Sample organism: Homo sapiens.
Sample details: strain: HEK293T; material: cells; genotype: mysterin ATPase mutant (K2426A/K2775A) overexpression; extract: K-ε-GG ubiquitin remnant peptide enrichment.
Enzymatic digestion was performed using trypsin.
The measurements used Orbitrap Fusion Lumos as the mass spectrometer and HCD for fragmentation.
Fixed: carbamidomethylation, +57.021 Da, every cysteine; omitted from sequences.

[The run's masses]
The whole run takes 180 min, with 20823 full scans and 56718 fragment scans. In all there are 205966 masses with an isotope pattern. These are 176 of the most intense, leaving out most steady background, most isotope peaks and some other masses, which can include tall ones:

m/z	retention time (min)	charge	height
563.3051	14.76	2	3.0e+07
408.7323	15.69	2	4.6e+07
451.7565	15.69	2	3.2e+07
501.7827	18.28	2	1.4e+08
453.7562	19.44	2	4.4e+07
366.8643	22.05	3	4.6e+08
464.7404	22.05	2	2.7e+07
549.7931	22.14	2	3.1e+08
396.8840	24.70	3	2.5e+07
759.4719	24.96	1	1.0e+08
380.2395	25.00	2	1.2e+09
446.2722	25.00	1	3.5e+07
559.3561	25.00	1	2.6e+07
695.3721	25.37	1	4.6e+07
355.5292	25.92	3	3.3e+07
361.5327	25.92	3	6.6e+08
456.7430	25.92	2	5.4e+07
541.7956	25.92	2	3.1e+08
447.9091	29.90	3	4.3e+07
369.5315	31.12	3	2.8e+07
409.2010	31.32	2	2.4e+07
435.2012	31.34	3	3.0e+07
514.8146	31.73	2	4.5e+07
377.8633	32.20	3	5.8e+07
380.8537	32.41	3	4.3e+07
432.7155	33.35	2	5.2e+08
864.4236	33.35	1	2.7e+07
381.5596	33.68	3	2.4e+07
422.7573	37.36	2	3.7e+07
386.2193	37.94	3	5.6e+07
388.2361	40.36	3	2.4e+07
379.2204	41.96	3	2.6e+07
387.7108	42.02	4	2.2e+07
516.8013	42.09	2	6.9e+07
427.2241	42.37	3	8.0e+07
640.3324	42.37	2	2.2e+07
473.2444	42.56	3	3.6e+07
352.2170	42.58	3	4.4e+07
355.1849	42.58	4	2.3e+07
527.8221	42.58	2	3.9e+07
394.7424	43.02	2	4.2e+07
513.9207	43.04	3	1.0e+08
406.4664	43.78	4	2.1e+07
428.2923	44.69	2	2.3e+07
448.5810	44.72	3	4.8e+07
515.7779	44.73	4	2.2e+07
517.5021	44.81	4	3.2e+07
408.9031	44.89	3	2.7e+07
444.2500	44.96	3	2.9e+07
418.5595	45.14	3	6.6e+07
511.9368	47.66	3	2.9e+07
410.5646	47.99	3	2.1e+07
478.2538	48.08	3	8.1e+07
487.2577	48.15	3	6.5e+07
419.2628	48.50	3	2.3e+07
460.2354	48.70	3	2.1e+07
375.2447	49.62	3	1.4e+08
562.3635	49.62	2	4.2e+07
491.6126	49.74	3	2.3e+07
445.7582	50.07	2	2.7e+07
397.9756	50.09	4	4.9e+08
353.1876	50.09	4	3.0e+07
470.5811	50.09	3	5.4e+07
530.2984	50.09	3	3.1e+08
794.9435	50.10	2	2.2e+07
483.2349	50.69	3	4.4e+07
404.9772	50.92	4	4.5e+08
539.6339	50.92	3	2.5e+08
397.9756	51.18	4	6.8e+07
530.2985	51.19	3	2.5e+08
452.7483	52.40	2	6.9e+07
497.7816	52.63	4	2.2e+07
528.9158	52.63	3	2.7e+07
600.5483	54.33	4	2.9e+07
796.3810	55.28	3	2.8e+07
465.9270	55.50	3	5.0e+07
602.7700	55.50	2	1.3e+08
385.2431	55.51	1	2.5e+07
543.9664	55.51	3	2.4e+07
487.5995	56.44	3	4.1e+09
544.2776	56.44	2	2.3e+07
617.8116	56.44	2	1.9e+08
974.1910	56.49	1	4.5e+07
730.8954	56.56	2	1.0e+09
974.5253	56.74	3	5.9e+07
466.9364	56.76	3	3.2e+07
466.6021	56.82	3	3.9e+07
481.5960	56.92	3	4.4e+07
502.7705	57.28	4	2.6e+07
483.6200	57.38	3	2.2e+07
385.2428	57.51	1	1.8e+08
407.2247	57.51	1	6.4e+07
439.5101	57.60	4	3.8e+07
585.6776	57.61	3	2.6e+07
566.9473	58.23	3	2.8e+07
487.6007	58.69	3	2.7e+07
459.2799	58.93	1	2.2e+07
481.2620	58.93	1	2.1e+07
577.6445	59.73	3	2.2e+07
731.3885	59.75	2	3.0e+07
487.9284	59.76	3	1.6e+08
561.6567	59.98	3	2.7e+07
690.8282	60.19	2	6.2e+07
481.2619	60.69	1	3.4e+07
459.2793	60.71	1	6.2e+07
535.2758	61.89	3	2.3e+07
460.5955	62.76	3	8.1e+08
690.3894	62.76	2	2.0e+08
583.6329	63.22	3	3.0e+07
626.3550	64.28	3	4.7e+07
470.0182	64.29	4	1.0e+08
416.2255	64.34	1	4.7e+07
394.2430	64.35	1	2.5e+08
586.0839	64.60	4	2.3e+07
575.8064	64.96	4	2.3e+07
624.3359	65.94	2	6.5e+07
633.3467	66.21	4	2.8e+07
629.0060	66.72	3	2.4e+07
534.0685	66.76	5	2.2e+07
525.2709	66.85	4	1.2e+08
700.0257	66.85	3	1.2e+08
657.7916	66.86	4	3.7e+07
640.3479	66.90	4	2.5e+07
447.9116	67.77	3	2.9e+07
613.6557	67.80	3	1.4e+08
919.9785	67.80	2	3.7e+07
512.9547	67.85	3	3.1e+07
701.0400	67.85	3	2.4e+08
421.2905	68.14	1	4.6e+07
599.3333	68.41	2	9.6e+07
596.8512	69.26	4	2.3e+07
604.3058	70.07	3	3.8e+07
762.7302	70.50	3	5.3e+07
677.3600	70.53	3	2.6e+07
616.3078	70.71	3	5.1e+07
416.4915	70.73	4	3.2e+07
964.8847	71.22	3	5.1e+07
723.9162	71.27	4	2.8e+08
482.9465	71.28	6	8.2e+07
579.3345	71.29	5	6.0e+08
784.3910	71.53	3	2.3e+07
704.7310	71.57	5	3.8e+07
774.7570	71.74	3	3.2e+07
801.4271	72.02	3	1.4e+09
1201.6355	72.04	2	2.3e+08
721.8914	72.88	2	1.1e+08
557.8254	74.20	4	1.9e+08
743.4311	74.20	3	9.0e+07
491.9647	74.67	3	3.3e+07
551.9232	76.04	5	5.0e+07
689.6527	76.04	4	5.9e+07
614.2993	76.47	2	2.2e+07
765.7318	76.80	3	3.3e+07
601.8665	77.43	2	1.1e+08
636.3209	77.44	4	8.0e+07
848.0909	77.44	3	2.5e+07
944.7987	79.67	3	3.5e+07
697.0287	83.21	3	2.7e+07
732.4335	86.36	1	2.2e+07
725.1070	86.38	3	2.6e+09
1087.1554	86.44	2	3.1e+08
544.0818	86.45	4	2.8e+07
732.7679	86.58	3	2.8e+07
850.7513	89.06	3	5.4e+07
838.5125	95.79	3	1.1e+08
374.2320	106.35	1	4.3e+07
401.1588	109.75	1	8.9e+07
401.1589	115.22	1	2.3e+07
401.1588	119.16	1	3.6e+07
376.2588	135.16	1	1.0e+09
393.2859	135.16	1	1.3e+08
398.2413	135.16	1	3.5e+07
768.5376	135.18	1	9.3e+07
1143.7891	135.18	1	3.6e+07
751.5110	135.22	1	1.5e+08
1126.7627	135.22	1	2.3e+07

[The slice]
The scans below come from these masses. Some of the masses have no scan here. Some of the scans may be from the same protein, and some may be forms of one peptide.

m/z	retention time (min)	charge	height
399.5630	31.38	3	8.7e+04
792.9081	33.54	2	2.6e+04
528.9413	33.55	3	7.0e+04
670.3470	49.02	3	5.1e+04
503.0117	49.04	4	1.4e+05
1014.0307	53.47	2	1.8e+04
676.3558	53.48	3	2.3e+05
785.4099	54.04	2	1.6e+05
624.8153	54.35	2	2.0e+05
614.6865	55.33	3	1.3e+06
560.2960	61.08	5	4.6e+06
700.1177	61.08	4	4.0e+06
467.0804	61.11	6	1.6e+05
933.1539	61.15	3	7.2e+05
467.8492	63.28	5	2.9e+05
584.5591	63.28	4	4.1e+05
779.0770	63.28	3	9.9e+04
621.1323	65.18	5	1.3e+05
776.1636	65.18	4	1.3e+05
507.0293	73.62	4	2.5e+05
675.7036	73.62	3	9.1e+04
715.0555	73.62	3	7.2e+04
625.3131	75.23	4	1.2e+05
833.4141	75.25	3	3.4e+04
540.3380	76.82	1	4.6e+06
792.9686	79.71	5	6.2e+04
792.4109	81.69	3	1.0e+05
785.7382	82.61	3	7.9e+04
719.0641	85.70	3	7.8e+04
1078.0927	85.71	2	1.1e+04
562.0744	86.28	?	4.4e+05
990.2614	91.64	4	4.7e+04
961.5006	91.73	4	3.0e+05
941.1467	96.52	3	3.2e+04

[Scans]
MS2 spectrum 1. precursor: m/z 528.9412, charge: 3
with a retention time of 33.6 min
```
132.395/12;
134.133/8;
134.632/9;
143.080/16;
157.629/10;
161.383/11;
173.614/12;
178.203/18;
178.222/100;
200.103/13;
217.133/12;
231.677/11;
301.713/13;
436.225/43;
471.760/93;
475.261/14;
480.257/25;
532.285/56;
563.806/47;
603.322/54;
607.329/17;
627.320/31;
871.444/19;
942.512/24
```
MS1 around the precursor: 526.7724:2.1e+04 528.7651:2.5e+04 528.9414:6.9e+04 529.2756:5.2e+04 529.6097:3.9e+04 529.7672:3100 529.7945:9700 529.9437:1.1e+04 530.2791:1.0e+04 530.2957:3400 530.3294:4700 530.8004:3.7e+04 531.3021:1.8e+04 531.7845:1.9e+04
Best candidate: AAQTSPSPK[GG]AGAATGR
Probability: 90%
From: ATP synthase F(1) complex subunit beta, mitochondrial (ATP5F1B, P06576)
Peak assignments:
143.08  b2
200.10  AQ internal
471.76  y9^2
475.26  y5
532.29  y6
563.81  y11^2
603.32  y7
607.33  y12^2
942.51  y9

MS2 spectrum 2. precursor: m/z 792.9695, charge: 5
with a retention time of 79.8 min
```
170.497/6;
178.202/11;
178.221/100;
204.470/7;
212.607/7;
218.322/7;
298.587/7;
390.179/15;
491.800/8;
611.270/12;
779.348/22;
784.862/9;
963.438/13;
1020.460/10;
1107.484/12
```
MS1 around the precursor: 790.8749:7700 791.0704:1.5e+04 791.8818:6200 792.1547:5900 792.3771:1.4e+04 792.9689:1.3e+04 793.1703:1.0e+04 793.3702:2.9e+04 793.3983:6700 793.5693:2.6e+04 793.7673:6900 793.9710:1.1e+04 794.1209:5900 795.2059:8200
Best candidate: HHYMDGQTPCLFVSSK[GG]ADLPEGVAVSGPSPAEFCR
Probability: 60%
Close rivals: another sequence or form - 40%
From: Mitochondrial Rho GTPase 2 (RHOT2, Q8IXI1), if the peptide is right
Peak assignments:
390.18  y6^2
611.27  y4
779.35  y6
963.44  y8
1020.46  y9
1107.48  y10

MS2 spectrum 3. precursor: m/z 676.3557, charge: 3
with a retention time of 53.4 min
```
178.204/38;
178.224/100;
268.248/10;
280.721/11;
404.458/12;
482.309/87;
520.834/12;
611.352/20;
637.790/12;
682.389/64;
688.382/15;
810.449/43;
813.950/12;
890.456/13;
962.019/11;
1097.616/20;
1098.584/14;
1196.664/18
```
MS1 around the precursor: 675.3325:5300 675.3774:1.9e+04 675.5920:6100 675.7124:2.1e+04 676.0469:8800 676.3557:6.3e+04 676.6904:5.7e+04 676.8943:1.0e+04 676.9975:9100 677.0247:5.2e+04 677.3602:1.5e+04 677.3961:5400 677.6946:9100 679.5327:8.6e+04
Best candidate: GNTQTSK[GG]VSSLQAEPLPR
Probability: 90%
From: Rab3 GTPase-activating protein non-catalytic subunit (RAB3GAP2, Q9H2M9)
Peak assignments:
482.31  y4
611.35  y5
682.39  y6
810.45  y7
813.95  y14^2
1196.66  y11

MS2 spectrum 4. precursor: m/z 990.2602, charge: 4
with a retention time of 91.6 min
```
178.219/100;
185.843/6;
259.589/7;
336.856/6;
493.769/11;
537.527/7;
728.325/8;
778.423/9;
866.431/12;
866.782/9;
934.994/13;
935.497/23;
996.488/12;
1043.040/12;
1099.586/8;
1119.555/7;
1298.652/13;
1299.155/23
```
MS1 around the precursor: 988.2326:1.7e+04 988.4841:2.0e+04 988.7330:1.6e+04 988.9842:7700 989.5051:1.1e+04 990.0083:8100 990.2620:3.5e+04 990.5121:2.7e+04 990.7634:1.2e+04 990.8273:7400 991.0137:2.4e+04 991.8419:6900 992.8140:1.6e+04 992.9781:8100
Best candidate: K[GG]GSITSVQAIYVPADDLTDPAPATTFAHLDATTVLSR isolated at M+1
Probability: 60%
Close rivals: another sequence or form - 40%
From: ATP synthase F(1) complex subunit beta, mitochondrial (ATP5F1B, P06576), if the peptide is right
Peak assignments:
493.77  b9^2
934.99  y18^2
935.50  y18^2 M+1
1043.04  y20^2
1099.59  y21^2
1119.56  y32^3
1298.65  y25^2
1299.16  y25^2 M+1

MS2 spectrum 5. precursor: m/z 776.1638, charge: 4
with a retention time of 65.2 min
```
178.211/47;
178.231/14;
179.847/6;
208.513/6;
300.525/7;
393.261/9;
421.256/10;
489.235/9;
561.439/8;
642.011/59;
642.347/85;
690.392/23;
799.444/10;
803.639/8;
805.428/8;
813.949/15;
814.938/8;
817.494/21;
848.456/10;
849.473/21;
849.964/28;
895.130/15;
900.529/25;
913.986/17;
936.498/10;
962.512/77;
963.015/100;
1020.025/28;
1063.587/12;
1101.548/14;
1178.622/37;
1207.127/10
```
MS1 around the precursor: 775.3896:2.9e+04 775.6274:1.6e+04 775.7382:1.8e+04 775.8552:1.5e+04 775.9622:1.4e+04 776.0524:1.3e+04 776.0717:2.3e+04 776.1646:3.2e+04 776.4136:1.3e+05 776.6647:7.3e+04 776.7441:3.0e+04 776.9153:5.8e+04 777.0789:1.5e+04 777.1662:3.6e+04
Best candidate: AVLHPTAPLYDPEAK[GG]QLRPACAQALTR
Probability: 90%
From: Mitochondrial Rho GTPase 2 (RHOT2, Q8IXI1)
Peak assignments:
393.26  a4
421.26  b4
489.24  PLYD internal
642.01  y16^3
642.35  y16^3 M+1
690.39  b7
805.43  y13-NH3^2
813.95  y13^2
849.47  y14^2
900.53  b9
913.99  y15^2
962.51  y16^2
963.02  y16^2 M+1
1020.03  y17^2
1063.59  b10
1101.55  y18^2
1178.62  b11

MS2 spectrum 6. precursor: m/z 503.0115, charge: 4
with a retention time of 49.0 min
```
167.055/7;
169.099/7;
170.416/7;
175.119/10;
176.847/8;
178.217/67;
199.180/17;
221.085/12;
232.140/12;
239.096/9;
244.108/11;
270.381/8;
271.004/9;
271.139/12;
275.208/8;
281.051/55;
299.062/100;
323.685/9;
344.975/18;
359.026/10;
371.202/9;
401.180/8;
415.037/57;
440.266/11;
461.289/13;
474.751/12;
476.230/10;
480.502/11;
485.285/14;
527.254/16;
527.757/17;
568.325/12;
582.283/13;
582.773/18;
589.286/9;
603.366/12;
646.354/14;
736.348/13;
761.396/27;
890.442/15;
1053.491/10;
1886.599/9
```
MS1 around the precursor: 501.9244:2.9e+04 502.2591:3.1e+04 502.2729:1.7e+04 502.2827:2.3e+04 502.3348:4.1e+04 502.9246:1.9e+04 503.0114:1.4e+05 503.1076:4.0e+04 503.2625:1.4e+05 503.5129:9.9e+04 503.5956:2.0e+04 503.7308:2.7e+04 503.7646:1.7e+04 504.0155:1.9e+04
Best candidate: KGWLTK[GG]QYEDGQWKK
Probability: 98%
From: Myosin phosphatase Rho-interacting protein (MPRIP, Q6WCQ1)
Peak assignments:
169.10  b2-NH3
275.21  y2
323.69  y5^2
461.29  y3
485.29  b4
527.25  y8^2
527.76  y8^2 M+1
568.33  b5-H2O
582.28  y9-H2O^2
582.77  y9-NH3^2
761.40  y6
890.44  y7
1053.49  y8

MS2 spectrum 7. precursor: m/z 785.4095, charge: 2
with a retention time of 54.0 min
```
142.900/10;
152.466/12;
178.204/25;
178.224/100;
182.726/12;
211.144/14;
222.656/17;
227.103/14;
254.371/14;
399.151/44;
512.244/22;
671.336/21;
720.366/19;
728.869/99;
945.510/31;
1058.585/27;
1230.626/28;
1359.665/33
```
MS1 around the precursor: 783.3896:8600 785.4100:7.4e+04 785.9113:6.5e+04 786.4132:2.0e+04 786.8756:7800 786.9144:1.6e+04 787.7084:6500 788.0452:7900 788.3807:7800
Best candidate: LPEGDLGK[GG]EIEQK
Probability: 80%
Close rivals: LPEGDLGKEIEQK[GG] - 10%
The peaks do not settle the modification site.
From: Eukaryotic translation initiation factor 5A-1 (EIF5A, P63241) (or a close relative)
Peak assignments, taking the likeliest candidate:
211.14  b2
227.10  PE internal
399.15  PEGD internal
512.24  b5
671.34  y11-H2O^2
720.37  y12-NH3^2
728.87  y12^2
945.51  y7
1058.59  y8
1230.63  y10
1359.67  y11

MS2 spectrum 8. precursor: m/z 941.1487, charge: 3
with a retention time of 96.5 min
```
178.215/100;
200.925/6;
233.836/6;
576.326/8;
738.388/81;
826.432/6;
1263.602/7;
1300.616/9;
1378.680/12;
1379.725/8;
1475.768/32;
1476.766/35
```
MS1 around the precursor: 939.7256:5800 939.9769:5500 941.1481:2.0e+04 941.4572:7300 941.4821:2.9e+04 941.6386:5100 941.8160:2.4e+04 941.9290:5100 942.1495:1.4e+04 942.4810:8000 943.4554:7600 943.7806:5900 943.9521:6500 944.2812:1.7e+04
Best candidate: unknown

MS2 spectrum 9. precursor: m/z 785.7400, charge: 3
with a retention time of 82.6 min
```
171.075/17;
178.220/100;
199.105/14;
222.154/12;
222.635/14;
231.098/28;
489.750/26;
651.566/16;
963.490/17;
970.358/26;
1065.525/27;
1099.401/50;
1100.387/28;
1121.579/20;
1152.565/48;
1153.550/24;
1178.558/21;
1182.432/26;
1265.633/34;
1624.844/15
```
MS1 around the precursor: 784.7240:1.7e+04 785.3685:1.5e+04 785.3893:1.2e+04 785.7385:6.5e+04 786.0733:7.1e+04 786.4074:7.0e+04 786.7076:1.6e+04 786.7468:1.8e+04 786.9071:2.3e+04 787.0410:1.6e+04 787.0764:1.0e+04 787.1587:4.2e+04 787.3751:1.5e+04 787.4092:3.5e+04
Best candidate: none found

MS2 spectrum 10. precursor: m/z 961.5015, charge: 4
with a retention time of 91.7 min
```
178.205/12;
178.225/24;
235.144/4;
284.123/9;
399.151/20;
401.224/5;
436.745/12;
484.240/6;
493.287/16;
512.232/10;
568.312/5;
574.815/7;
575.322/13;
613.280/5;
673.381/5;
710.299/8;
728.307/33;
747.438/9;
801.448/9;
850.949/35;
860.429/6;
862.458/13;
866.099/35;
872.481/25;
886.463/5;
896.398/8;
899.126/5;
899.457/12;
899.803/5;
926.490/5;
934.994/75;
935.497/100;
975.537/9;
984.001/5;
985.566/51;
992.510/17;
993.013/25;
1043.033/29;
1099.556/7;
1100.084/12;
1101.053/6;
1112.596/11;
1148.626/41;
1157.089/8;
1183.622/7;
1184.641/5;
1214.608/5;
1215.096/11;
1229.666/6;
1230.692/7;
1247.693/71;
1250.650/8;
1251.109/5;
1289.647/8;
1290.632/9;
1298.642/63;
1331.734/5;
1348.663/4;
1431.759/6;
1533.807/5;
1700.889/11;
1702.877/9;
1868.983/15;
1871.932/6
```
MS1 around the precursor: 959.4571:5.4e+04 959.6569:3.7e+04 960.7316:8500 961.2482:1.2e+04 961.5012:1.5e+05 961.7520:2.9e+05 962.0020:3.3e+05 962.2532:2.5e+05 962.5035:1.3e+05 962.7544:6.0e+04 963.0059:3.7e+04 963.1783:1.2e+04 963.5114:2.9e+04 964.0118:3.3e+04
Best candidate: KGSITSVQAIYVPADDLTDPAPATTFAHLDATTVLSR
Probability: 99%
From: ATP synthase F(1) complex subunit beta, mitochondrial (ATP5F1B, P06576)
Peak assignments:
235.14  b5-H2O^2
284.12  PAD internal
399.15  PADD internal
401.22  b8^2
436.75  b9^2
493.29  b10^2
512.23  PADDL internal
574.82  b11^2
613.28  PADDLT internal
673.38  b7
747.44  y7
801.45  b8
850.95  y16^2
862.46  y8
866.10  y25^3
872.48  b9
886.46  y17^2
899.13  y26^3
899.46  y26^3 M+1
926.49  y18-NH3^2
934.99  y18^2
935.50  y18^2 M+1
975.54  y9
984.00  y19-NH3^2
985.57  b10
992.51  y19^2
993.01  y19^2 M+1
1043.03  y20^2
1099.56  y21^2
1112.60  y10
1148.63  b11
1157.09  y22^2
1183.62  y11
1214.61  y23^2
1229.67  b12-H2O
1247.69  b12
1289.65  y25-H2O^2
1298.64  y25^2
1431.76  y13
1700.89  y16
1868.98  y18

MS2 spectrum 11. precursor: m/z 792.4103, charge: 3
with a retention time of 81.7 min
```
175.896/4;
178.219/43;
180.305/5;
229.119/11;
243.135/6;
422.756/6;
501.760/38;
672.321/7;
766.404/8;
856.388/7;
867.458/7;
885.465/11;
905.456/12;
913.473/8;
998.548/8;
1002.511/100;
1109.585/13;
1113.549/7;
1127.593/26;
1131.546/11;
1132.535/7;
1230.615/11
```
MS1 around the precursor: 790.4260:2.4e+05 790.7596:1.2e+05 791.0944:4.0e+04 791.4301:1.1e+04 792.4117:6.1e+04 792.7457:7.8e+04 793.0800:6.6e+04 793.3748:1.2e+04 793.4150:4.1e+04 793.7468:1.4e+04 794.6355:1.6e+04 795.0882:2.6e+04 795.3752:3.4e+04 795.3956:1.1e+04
Best candidate: no confident match

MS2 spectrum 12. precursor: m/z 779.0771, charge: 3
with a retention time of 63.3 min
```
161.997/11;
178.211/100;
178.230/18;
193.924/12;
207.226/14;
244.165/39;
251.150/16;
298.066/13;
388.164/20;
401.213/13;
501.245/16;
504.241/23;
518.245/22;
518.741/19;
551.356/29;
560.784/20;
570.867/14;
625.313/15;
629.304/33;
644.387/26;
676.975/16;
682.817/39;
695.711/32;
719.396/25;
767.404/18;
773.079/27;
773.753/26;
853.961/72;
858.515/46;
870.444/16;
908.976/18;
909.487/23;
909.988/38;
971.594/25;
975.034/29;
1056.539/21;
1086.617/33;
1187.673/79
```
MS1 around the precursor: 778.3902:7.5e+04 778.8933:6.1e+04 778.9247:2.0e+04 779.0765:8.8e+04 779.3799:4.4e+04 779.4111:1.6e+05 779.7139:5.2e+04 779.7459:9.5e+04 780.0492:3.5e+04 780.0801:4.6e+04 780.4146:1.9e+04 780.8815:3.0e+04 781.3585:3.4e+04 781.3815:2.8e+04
Best candidate: YSHLQPGDHLTDITLK[GG]VAGR
Probability: 90%
From: Lysine--tRNA ligase (KARS1, Q15046)
Peak assignments:
251.15  HL internal
388.16  b3
501.25  b4
518.25  b9^2
625.31  b11^2
629.30  b5
644.39  y5
682.82  b12^2
695.71  y18^3
773.08  precursor-H2O^3
853.96  y15^2
858.52  y7
908.98  y16-H2O^2
909.49  y16-NH3^2
909.99  y16-NH3^2 M+1
971.59  y8
1086.62  y9
1187.67  y10

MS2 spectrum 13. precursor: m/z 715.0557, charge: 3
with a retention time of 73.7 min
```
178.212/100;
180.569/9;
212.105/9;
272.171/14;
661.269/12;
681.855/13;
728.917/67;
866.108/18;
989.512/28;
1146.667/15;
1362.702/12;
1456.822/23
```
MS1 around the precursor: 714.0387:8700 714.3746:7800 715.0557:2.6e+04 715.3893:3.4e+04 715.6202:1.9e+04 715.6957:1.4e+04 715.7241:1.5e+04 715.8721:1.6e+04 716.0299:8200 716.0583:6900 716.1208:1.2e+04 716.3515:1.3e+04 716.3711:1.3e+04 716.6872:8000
Best candidate: SGSLENVPNVGVNK[GG]NIFLK
Probability: 50%
Close rivals: SGSLENVPNVGVNKNIFLK[GG] - 5%; another sequence or form - 45%
The peaks do not settle the modification site.
From: Biliverdin reductase A (BLVRA, P53004), if the peptide is right
Peak assignments, taking the likeliest candidate:
728.92  y12^2
1146.67  y9
1456.82  y12

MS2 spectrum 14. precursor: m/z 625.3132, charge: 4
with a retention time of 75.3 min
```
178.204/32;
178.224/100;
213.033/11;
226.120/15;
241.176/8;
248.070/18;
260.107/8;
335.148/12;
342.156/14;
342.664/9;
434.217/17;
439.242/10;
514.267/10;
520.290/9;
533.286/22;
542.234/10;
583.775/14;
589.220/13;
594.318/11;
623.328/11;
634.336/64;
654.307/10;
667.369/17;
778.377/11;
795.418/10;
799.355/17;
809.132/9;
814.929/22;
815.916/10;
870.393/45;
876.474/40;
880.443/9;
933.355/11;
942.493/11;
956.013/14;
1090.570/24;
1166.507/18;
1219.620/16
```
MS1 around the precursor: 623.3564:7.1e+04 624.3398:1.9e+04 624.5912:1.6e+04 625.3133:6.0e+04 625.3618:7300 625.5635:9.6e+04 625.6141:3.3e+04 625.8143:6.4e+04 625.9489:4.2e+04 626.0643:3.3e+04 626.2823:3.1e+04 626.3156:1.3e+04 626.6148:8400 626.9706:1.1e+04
Best candidate: SCFGHPLAPQALEDVK[GG]TVVCR
Probability: 99%
From: Mitochondrial Rho GTPase 2 (RHOT2, Q8IXI1)
Peak assignments:
226.12  PQ internal
248.07  b2
260.11  VC internal
335.15  y2
342.16  FGH internal
434.22  y3
533.29  y4
583.78  b11^2
589.22  b5
634.34  y5
654.31  PQALED internal
799.36  b7
814.93  y13^2
870.39  b8
876.47  y6
1090.57  y8
1219.62  y9

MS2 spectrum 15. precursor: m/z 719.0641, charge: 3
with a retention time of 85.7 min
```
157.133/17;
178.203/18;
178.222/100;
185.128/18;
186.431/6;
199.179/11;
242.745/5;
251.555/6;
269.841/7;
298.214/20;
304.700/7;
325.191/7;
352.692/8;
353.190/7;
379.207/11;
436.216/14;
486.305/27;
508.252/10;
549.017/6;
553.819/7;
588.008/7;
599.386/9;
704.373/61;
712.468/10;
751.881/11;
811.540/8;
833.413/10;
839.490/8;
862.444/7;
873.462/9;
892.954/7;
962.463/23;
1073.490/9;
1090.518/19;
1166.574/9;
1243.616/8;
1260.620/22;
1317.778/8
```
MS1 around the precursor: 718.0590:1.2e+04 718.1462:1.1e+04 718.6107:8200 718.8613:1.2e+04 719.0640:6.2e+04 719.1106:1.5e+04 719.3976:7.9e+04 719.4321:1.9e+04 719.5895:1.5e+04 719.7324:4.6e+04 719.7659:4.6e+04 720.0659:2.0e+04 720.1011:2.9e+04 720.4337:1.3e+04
Best candidate: ALLLELK[GG]GLQEEPVEGFR
Probability: 99%
From: Ubiquitin-conjugating enzyme E2 R1 (CDC34, P49427)
Peak assignments:
157.13  a2
185.13  b2
298.21  b3
352.69  y6^2
379.21  y3
508.25  y4
704.37  y6
751.88  y12^2
833.41  y7
962.46  y8
1073.49  y9-NH3
1090.52  y9
1243.62  y11-NH3
1260.62  y11

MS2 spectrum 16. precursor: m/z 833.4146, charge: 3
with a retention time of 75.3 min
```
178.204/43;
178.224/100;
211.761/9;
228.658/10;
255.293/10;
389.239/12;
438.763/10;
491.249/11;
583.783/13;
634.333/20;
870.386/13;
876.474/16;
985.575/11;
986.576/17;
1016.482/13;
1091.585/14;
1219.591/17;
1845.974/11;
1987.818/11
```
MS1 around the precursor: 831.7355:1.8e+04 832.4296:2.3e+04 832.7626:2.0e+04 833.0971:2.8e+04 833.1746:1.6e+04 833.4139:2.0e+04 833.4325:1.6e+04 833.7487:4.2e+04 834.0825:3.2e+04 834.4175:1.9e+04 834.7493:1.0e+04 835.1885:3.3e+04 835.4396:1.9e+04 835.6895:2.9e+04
Same neutral mass as scan 14, at another charge and at about the same time. Shared peaks include that scan's b8, b11^2, y5 and y6.
Best candidate: SCFGHPLAPQALEDVK[GG]TVVCR
Probability: 90%
From: Mitochondrial Rho GTPase 2 (RHOT2, Q8IXI1)
Peak assignments:
583.78  b11^2
634.33  y5
870.39  b8
876.47  y6
1219.59  y9

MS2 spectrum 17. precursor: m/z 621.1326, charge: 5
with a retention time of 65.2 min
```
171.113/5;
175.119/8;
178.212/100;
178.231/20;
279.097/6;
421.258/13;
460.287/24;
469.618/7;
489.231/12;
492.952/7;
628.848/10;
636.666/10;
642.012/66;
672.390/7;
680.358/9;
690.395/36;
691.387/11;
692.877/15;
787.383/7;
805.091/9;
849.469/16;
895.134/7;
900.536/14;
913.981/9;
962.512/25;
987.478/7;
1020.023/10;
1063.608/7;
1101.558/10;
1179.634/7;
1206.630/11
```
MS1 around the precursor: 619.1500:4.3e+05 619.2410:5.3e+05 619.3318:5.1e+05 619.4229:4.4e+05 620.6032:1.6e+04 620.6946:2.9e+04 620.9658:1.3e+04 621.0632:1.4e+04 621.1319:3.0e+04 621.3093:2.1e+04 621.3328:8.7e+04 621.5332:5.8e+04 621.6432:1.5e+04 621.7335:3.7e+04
The same neutral mass as scan 5, in a different charge state and at about the same time. The peaks in common include scan 5's b9, b10, y14^2, y15^2, y16^2, y16^3, y17^2 and y18^2.
Best candidate: AVLHPTAPLYDPEAK[GG]QLRPACAQALTR
Probability: 90%
From: Mitochondrial Rho GTPase 2 (RHOT2, Q8IXI1)
Peak assignments:
171.11  b2
175.12  y1
279.10  YD internal
421.26  b4
460.29  y4
489.23  PLYD internal
628.85  y11^2
642.01  y16^3
672.39  b7-H2O
680.36  y17^3
690.40  b7
692.88  y12^2
849.47  y14^2
900.54  b9
913.98  y15^2
962.51  y16^2
1020.02  y17^2
1063.61  b10
1101.56  y18^2
1206.63  y20^2

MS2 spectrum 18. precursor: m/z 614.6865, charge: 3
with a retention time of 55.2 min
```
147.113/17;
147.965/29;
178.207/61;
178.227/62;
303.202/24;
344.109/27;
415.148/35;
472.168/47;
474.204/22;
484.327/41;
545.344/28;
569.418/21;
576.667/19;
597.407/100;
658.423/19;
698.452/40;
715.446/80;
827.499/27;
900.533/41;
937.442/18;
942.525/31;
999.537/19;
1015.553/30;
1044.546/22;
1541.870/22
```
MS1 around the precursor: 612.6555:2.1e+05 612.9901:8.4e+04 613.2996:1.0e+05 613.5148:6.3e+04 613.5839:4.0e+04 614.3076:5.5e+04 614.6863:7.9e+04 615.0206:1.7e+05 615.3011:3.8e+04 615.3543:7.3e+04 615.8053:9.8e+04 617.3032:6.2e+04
Best candidate: unidentified

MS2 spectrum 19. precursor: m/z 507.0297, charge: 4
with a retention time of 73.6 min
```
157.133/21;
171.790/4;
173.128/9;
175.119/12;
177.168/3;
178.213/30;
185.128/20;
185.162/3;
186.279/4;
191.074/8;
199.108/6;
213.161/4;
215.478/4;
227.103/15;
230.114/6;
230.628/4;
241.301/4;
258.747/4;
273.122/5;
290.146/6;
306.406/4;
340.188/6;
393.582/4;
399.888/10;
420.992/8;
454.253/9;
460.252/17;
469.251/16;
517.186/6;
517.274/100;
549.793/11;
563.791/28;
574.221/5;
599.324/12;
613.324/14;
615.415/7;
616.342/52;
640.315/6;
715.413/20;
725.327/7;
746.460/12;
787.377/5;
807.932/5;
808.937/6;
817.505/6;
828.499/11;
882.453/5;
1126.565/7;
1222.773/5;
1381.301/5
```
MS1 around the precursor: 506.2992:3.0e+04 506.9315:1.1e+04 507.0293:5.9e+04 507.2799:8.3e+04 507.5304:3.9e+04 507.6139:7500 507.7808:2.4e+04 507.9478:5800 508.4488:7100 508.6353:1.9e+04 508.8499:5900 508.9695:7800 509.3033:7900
Best candidate: IAPELYHK[GG]MLVVGGIDR
Probability: 99%
From: Lysine--tRNA ligase (KARS1, Q15046)
Peak assignments:
157.13  a2
175.12  y1
185.13  b2
199.11  PE-CO internal
213.16  LV internal
227.10  PE internal
230.63  y4^2
273.12  y2-NH3
290.15  y2
340.19  PEL internal
460.25  y4
517.27  y5
599.32  y6-NH3
616.34  y6
640.32  PELYH internal
715.41  y7
807.93  y13^2
828.50  y8
882.45  PELYHK[GG] internal

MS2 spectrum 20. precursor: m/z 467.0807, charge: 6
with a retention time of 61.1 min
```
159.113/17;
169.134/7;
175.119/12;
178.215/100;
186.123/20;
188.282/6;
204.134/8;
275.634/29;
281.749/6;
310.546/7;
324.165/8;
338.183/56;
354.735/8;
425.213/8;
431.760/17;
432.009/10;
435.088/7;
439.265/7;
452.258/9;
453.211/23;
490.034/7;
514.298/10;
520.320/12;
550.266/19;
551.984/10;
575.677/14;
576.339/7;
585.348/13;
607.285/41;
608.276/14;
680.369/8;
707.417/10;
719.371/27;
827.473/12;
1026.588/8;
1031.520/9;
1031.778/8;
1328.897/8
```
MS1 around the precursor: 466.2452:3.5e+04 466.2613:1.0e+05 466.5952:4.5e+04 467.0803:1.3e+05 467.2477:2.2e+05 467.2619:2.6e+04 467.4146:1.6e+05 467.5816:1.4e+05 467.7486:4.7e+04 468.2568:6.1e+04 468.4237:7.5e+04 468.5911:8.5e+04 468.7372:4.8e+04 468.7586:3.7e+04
Best candidate: SVHKVEPITK[GG]HIGLVYSGMGPDYR
Probability: 90%
From: Proteasome subunit alpha type-2 (PSMA2, P25787)
Peak assignments:
159.11  a2
175.12  y1
275.63  y4^2
324.17  b3
338.18  y2
452.26  b4
453.21  y3
514.30  b13^3
550.27  y4
551.98  b14^3
607.29  y5
680.37  b6
827.47  b14^2

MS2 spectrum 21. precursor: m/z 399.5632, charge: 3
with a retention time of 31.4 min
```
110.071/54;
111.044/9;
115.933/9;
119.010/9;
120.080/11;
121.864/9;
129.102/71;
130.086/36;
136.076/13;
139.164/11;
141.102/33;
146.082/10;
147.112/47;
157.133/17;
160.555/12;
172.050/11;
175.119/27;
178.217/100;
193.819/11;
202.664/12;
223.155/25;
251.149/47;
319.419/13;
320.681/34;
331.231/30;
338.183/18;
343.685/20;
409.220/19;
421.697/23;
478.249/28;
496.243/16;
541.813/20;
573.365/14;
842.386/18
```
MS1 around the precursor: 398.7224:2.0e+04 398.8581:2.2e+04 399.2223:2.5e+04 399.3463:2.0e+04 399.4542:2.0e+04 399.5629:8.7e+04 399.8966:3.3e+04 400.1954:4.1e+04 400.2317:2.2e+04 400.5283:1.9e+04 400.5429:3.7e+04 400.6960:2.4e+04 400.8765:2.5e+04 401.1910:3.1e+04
Best candidate: HLSASQK[GG]ALK
Probability: 99%
From: Cytochrome c oxidase subunit 4 isoform 1, mitochondrial (COX4I1, P13073)
Peak assignments:
110.07  H immonium
129.10  y1-H2O
130.09  y1-NH3
147.11  y1
223.16  a2
251.15  b2
331.23  y3
338.18  b3
409.22  b4
478.25  b5-H2O
496.24  b5
573.37  y4

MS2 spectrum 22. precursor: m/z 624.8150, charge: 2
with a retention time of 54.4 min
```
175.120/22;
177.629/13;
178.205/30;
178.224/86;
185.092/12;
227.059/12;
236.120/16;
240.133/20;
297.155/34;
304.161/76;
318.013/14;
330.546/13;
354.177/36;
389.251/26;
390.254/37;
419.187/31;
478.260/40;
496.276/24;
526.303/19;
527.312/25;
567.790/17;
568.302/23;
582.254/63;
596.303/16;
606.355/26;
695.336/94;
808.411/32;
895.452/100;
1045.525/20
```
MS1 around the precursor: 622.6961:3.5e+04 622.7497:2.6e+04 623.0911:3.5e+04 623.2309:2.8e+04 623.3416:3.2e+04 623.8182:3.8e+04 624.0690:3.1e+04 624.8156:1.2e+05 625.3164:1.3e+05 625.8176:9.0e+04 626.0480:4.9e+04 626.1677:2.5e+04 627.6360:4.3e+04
Best candidate: [Gln->pyro-Glu]-QK[GG]SILYDER
Probability: 99%
From: Proteasome subunit alpha type-2 (PSMA2, P25787)
Peak assignments:
175.12  y1
304.16  y2
354.18  b2
419.19  y3
582.25  y4
695.34  y5
808.41  y6
895.45  y7

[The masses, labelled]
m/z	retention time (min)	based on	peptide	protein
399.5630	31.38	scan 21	HLSASQK[GG]ALK	COX4I1
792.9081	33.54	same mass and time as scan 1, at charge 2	AAQTSPSPK[GG]AGAATGR	ATP5F1B
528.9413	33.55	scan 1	AAQTSPSPK[GG]AGAATGR	ATP5F1B
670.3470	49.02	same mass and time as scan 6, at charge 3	KGWLTK[GG]QYEDGQWKK	MPRIP
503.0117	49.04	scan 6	KGWLTK[GG]QYEDGQWKK	MPRIP
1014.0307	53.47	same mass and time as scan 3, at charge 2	GNTQTSK[GG]VSSLQAEPLPR	RAB3GAP2
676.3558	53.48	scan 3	GNTQTSK[GG]VSSLQAEPLPR	RAB3GAP2
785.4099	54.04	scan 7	LPEGDLGK[GG]EIEQK (site uncertain)	EIF5A (or a close relative)
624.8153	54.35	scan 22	[Gln->pyro-Glu]-QK[GG]SILYDER	PSMA2
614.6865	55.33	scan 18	not assigned	-
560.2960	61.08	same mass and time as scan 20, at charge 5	SVHKVEPITK[GG]HIGLVYSGMGPDYR	PSMA2
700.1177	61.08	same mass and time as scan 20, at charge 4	SVHKVEPITK[GG]HIGLVYSGMGPDYR	PSMA2
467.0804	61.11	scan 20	SVHKVEPITK[GG]HIGLVYSGMGPDYR	PSMA2
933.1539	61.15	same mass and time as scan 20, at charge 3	SVHKVEPITK[GG]HIGLVYSGMGPDYR	PSMA2
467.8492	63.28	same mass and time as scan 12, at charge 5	YSHLQPGDHLTDITLK[GG]VAGR	KARS1
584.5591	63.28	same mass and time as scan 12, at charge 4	YSHLQPGDHLTDITLK[GG]VAGR	KARS1
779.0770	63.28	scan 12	YSHLQPGDHLTDITLK[GG]VAGR	KARS1
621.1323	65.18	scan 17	AVLHPTAPLYDPEAK[GG]QLRPACAQALTR	RHOT2
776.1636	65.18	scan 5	AVLHPTAPLYDPEAK[GG]QLRPACAQALTR	RHOT2
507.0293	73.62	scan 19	IAPELYHK[GG]MLVVGGIDR	KARS1
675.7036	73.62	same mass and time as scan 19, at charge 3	IAPELYHK[GG]MLVVGGIDR	KARS1
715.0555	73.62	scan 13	SGSLENVPNVGVNK[GG]NIFLK (uncertain)	BLVRA, if the peptide is right
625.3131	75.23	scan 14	SCFGHPLAPQALEDVK[GG]TVVCR	RHOT2
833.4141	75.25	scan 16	SCFGHPLAPQALEDVK[GG]TVVCR	RHOT2
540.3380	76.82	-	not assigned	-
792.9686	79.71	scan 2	HHYMDGQTPCLFVSSK[GG]ADLPEGVAVSGPSPAEFCR (uncertain)	RHOT2, if the peptide is right
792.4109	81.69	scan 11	not assigned	-
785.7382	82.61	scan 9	not assigned	-
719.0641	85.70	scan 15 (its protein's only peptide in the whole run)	ALLLELK[GG]GLQEEPVEGFR	CDC34 (rests on one peptide)
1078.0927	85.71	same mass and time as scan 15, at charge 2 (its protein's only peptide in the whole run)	ALLLELK[GG]GLQEEPVEGFR	CDC34 (rests on one peptide)
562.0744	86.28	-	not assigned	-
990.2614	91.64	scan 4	K[GG]GSITSVQAIYVPADDLTDPAPATTFAHLDATTVLSR isolated at M+1 (uncertain)	ATP5F1B, if the peptide is right
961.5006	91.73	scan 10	KGSITSVQAIYVPADDLTDPAPATTFAHLDATTVLSR	ATP5F1B
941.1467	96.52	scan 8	not assigned	-

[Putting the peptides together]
- Scans 1 and 10: 2 peptides of ATP synthase F(1) complex subunit beta, mitochondrial (ATP5F1B, P06576). These scans cover residues 47-62 and 351-387 of its 529 residues. Scan 4 may belong here too.
- Scans 5, 14, 16 and 17: 2 peptides of Mitochondrial Rho GTPase 2 (RHOT2, Q8IXI1). These scans cover residues 165-191 and 215-235 of its 618 residues. Scan 2 may belong here too.
- Scans 12 and 19: 2 peptides of Lysine--tRNA ligase (KARS1, Q15046). These scans cover residues 112-131 and 298-314 of its 597 residues.
- Scans 20 and 22: 2 peptides of Proteasome subunit alpha type-2 (PSMA2, P25787). These scans cover residues 52-84 of its 234 residues.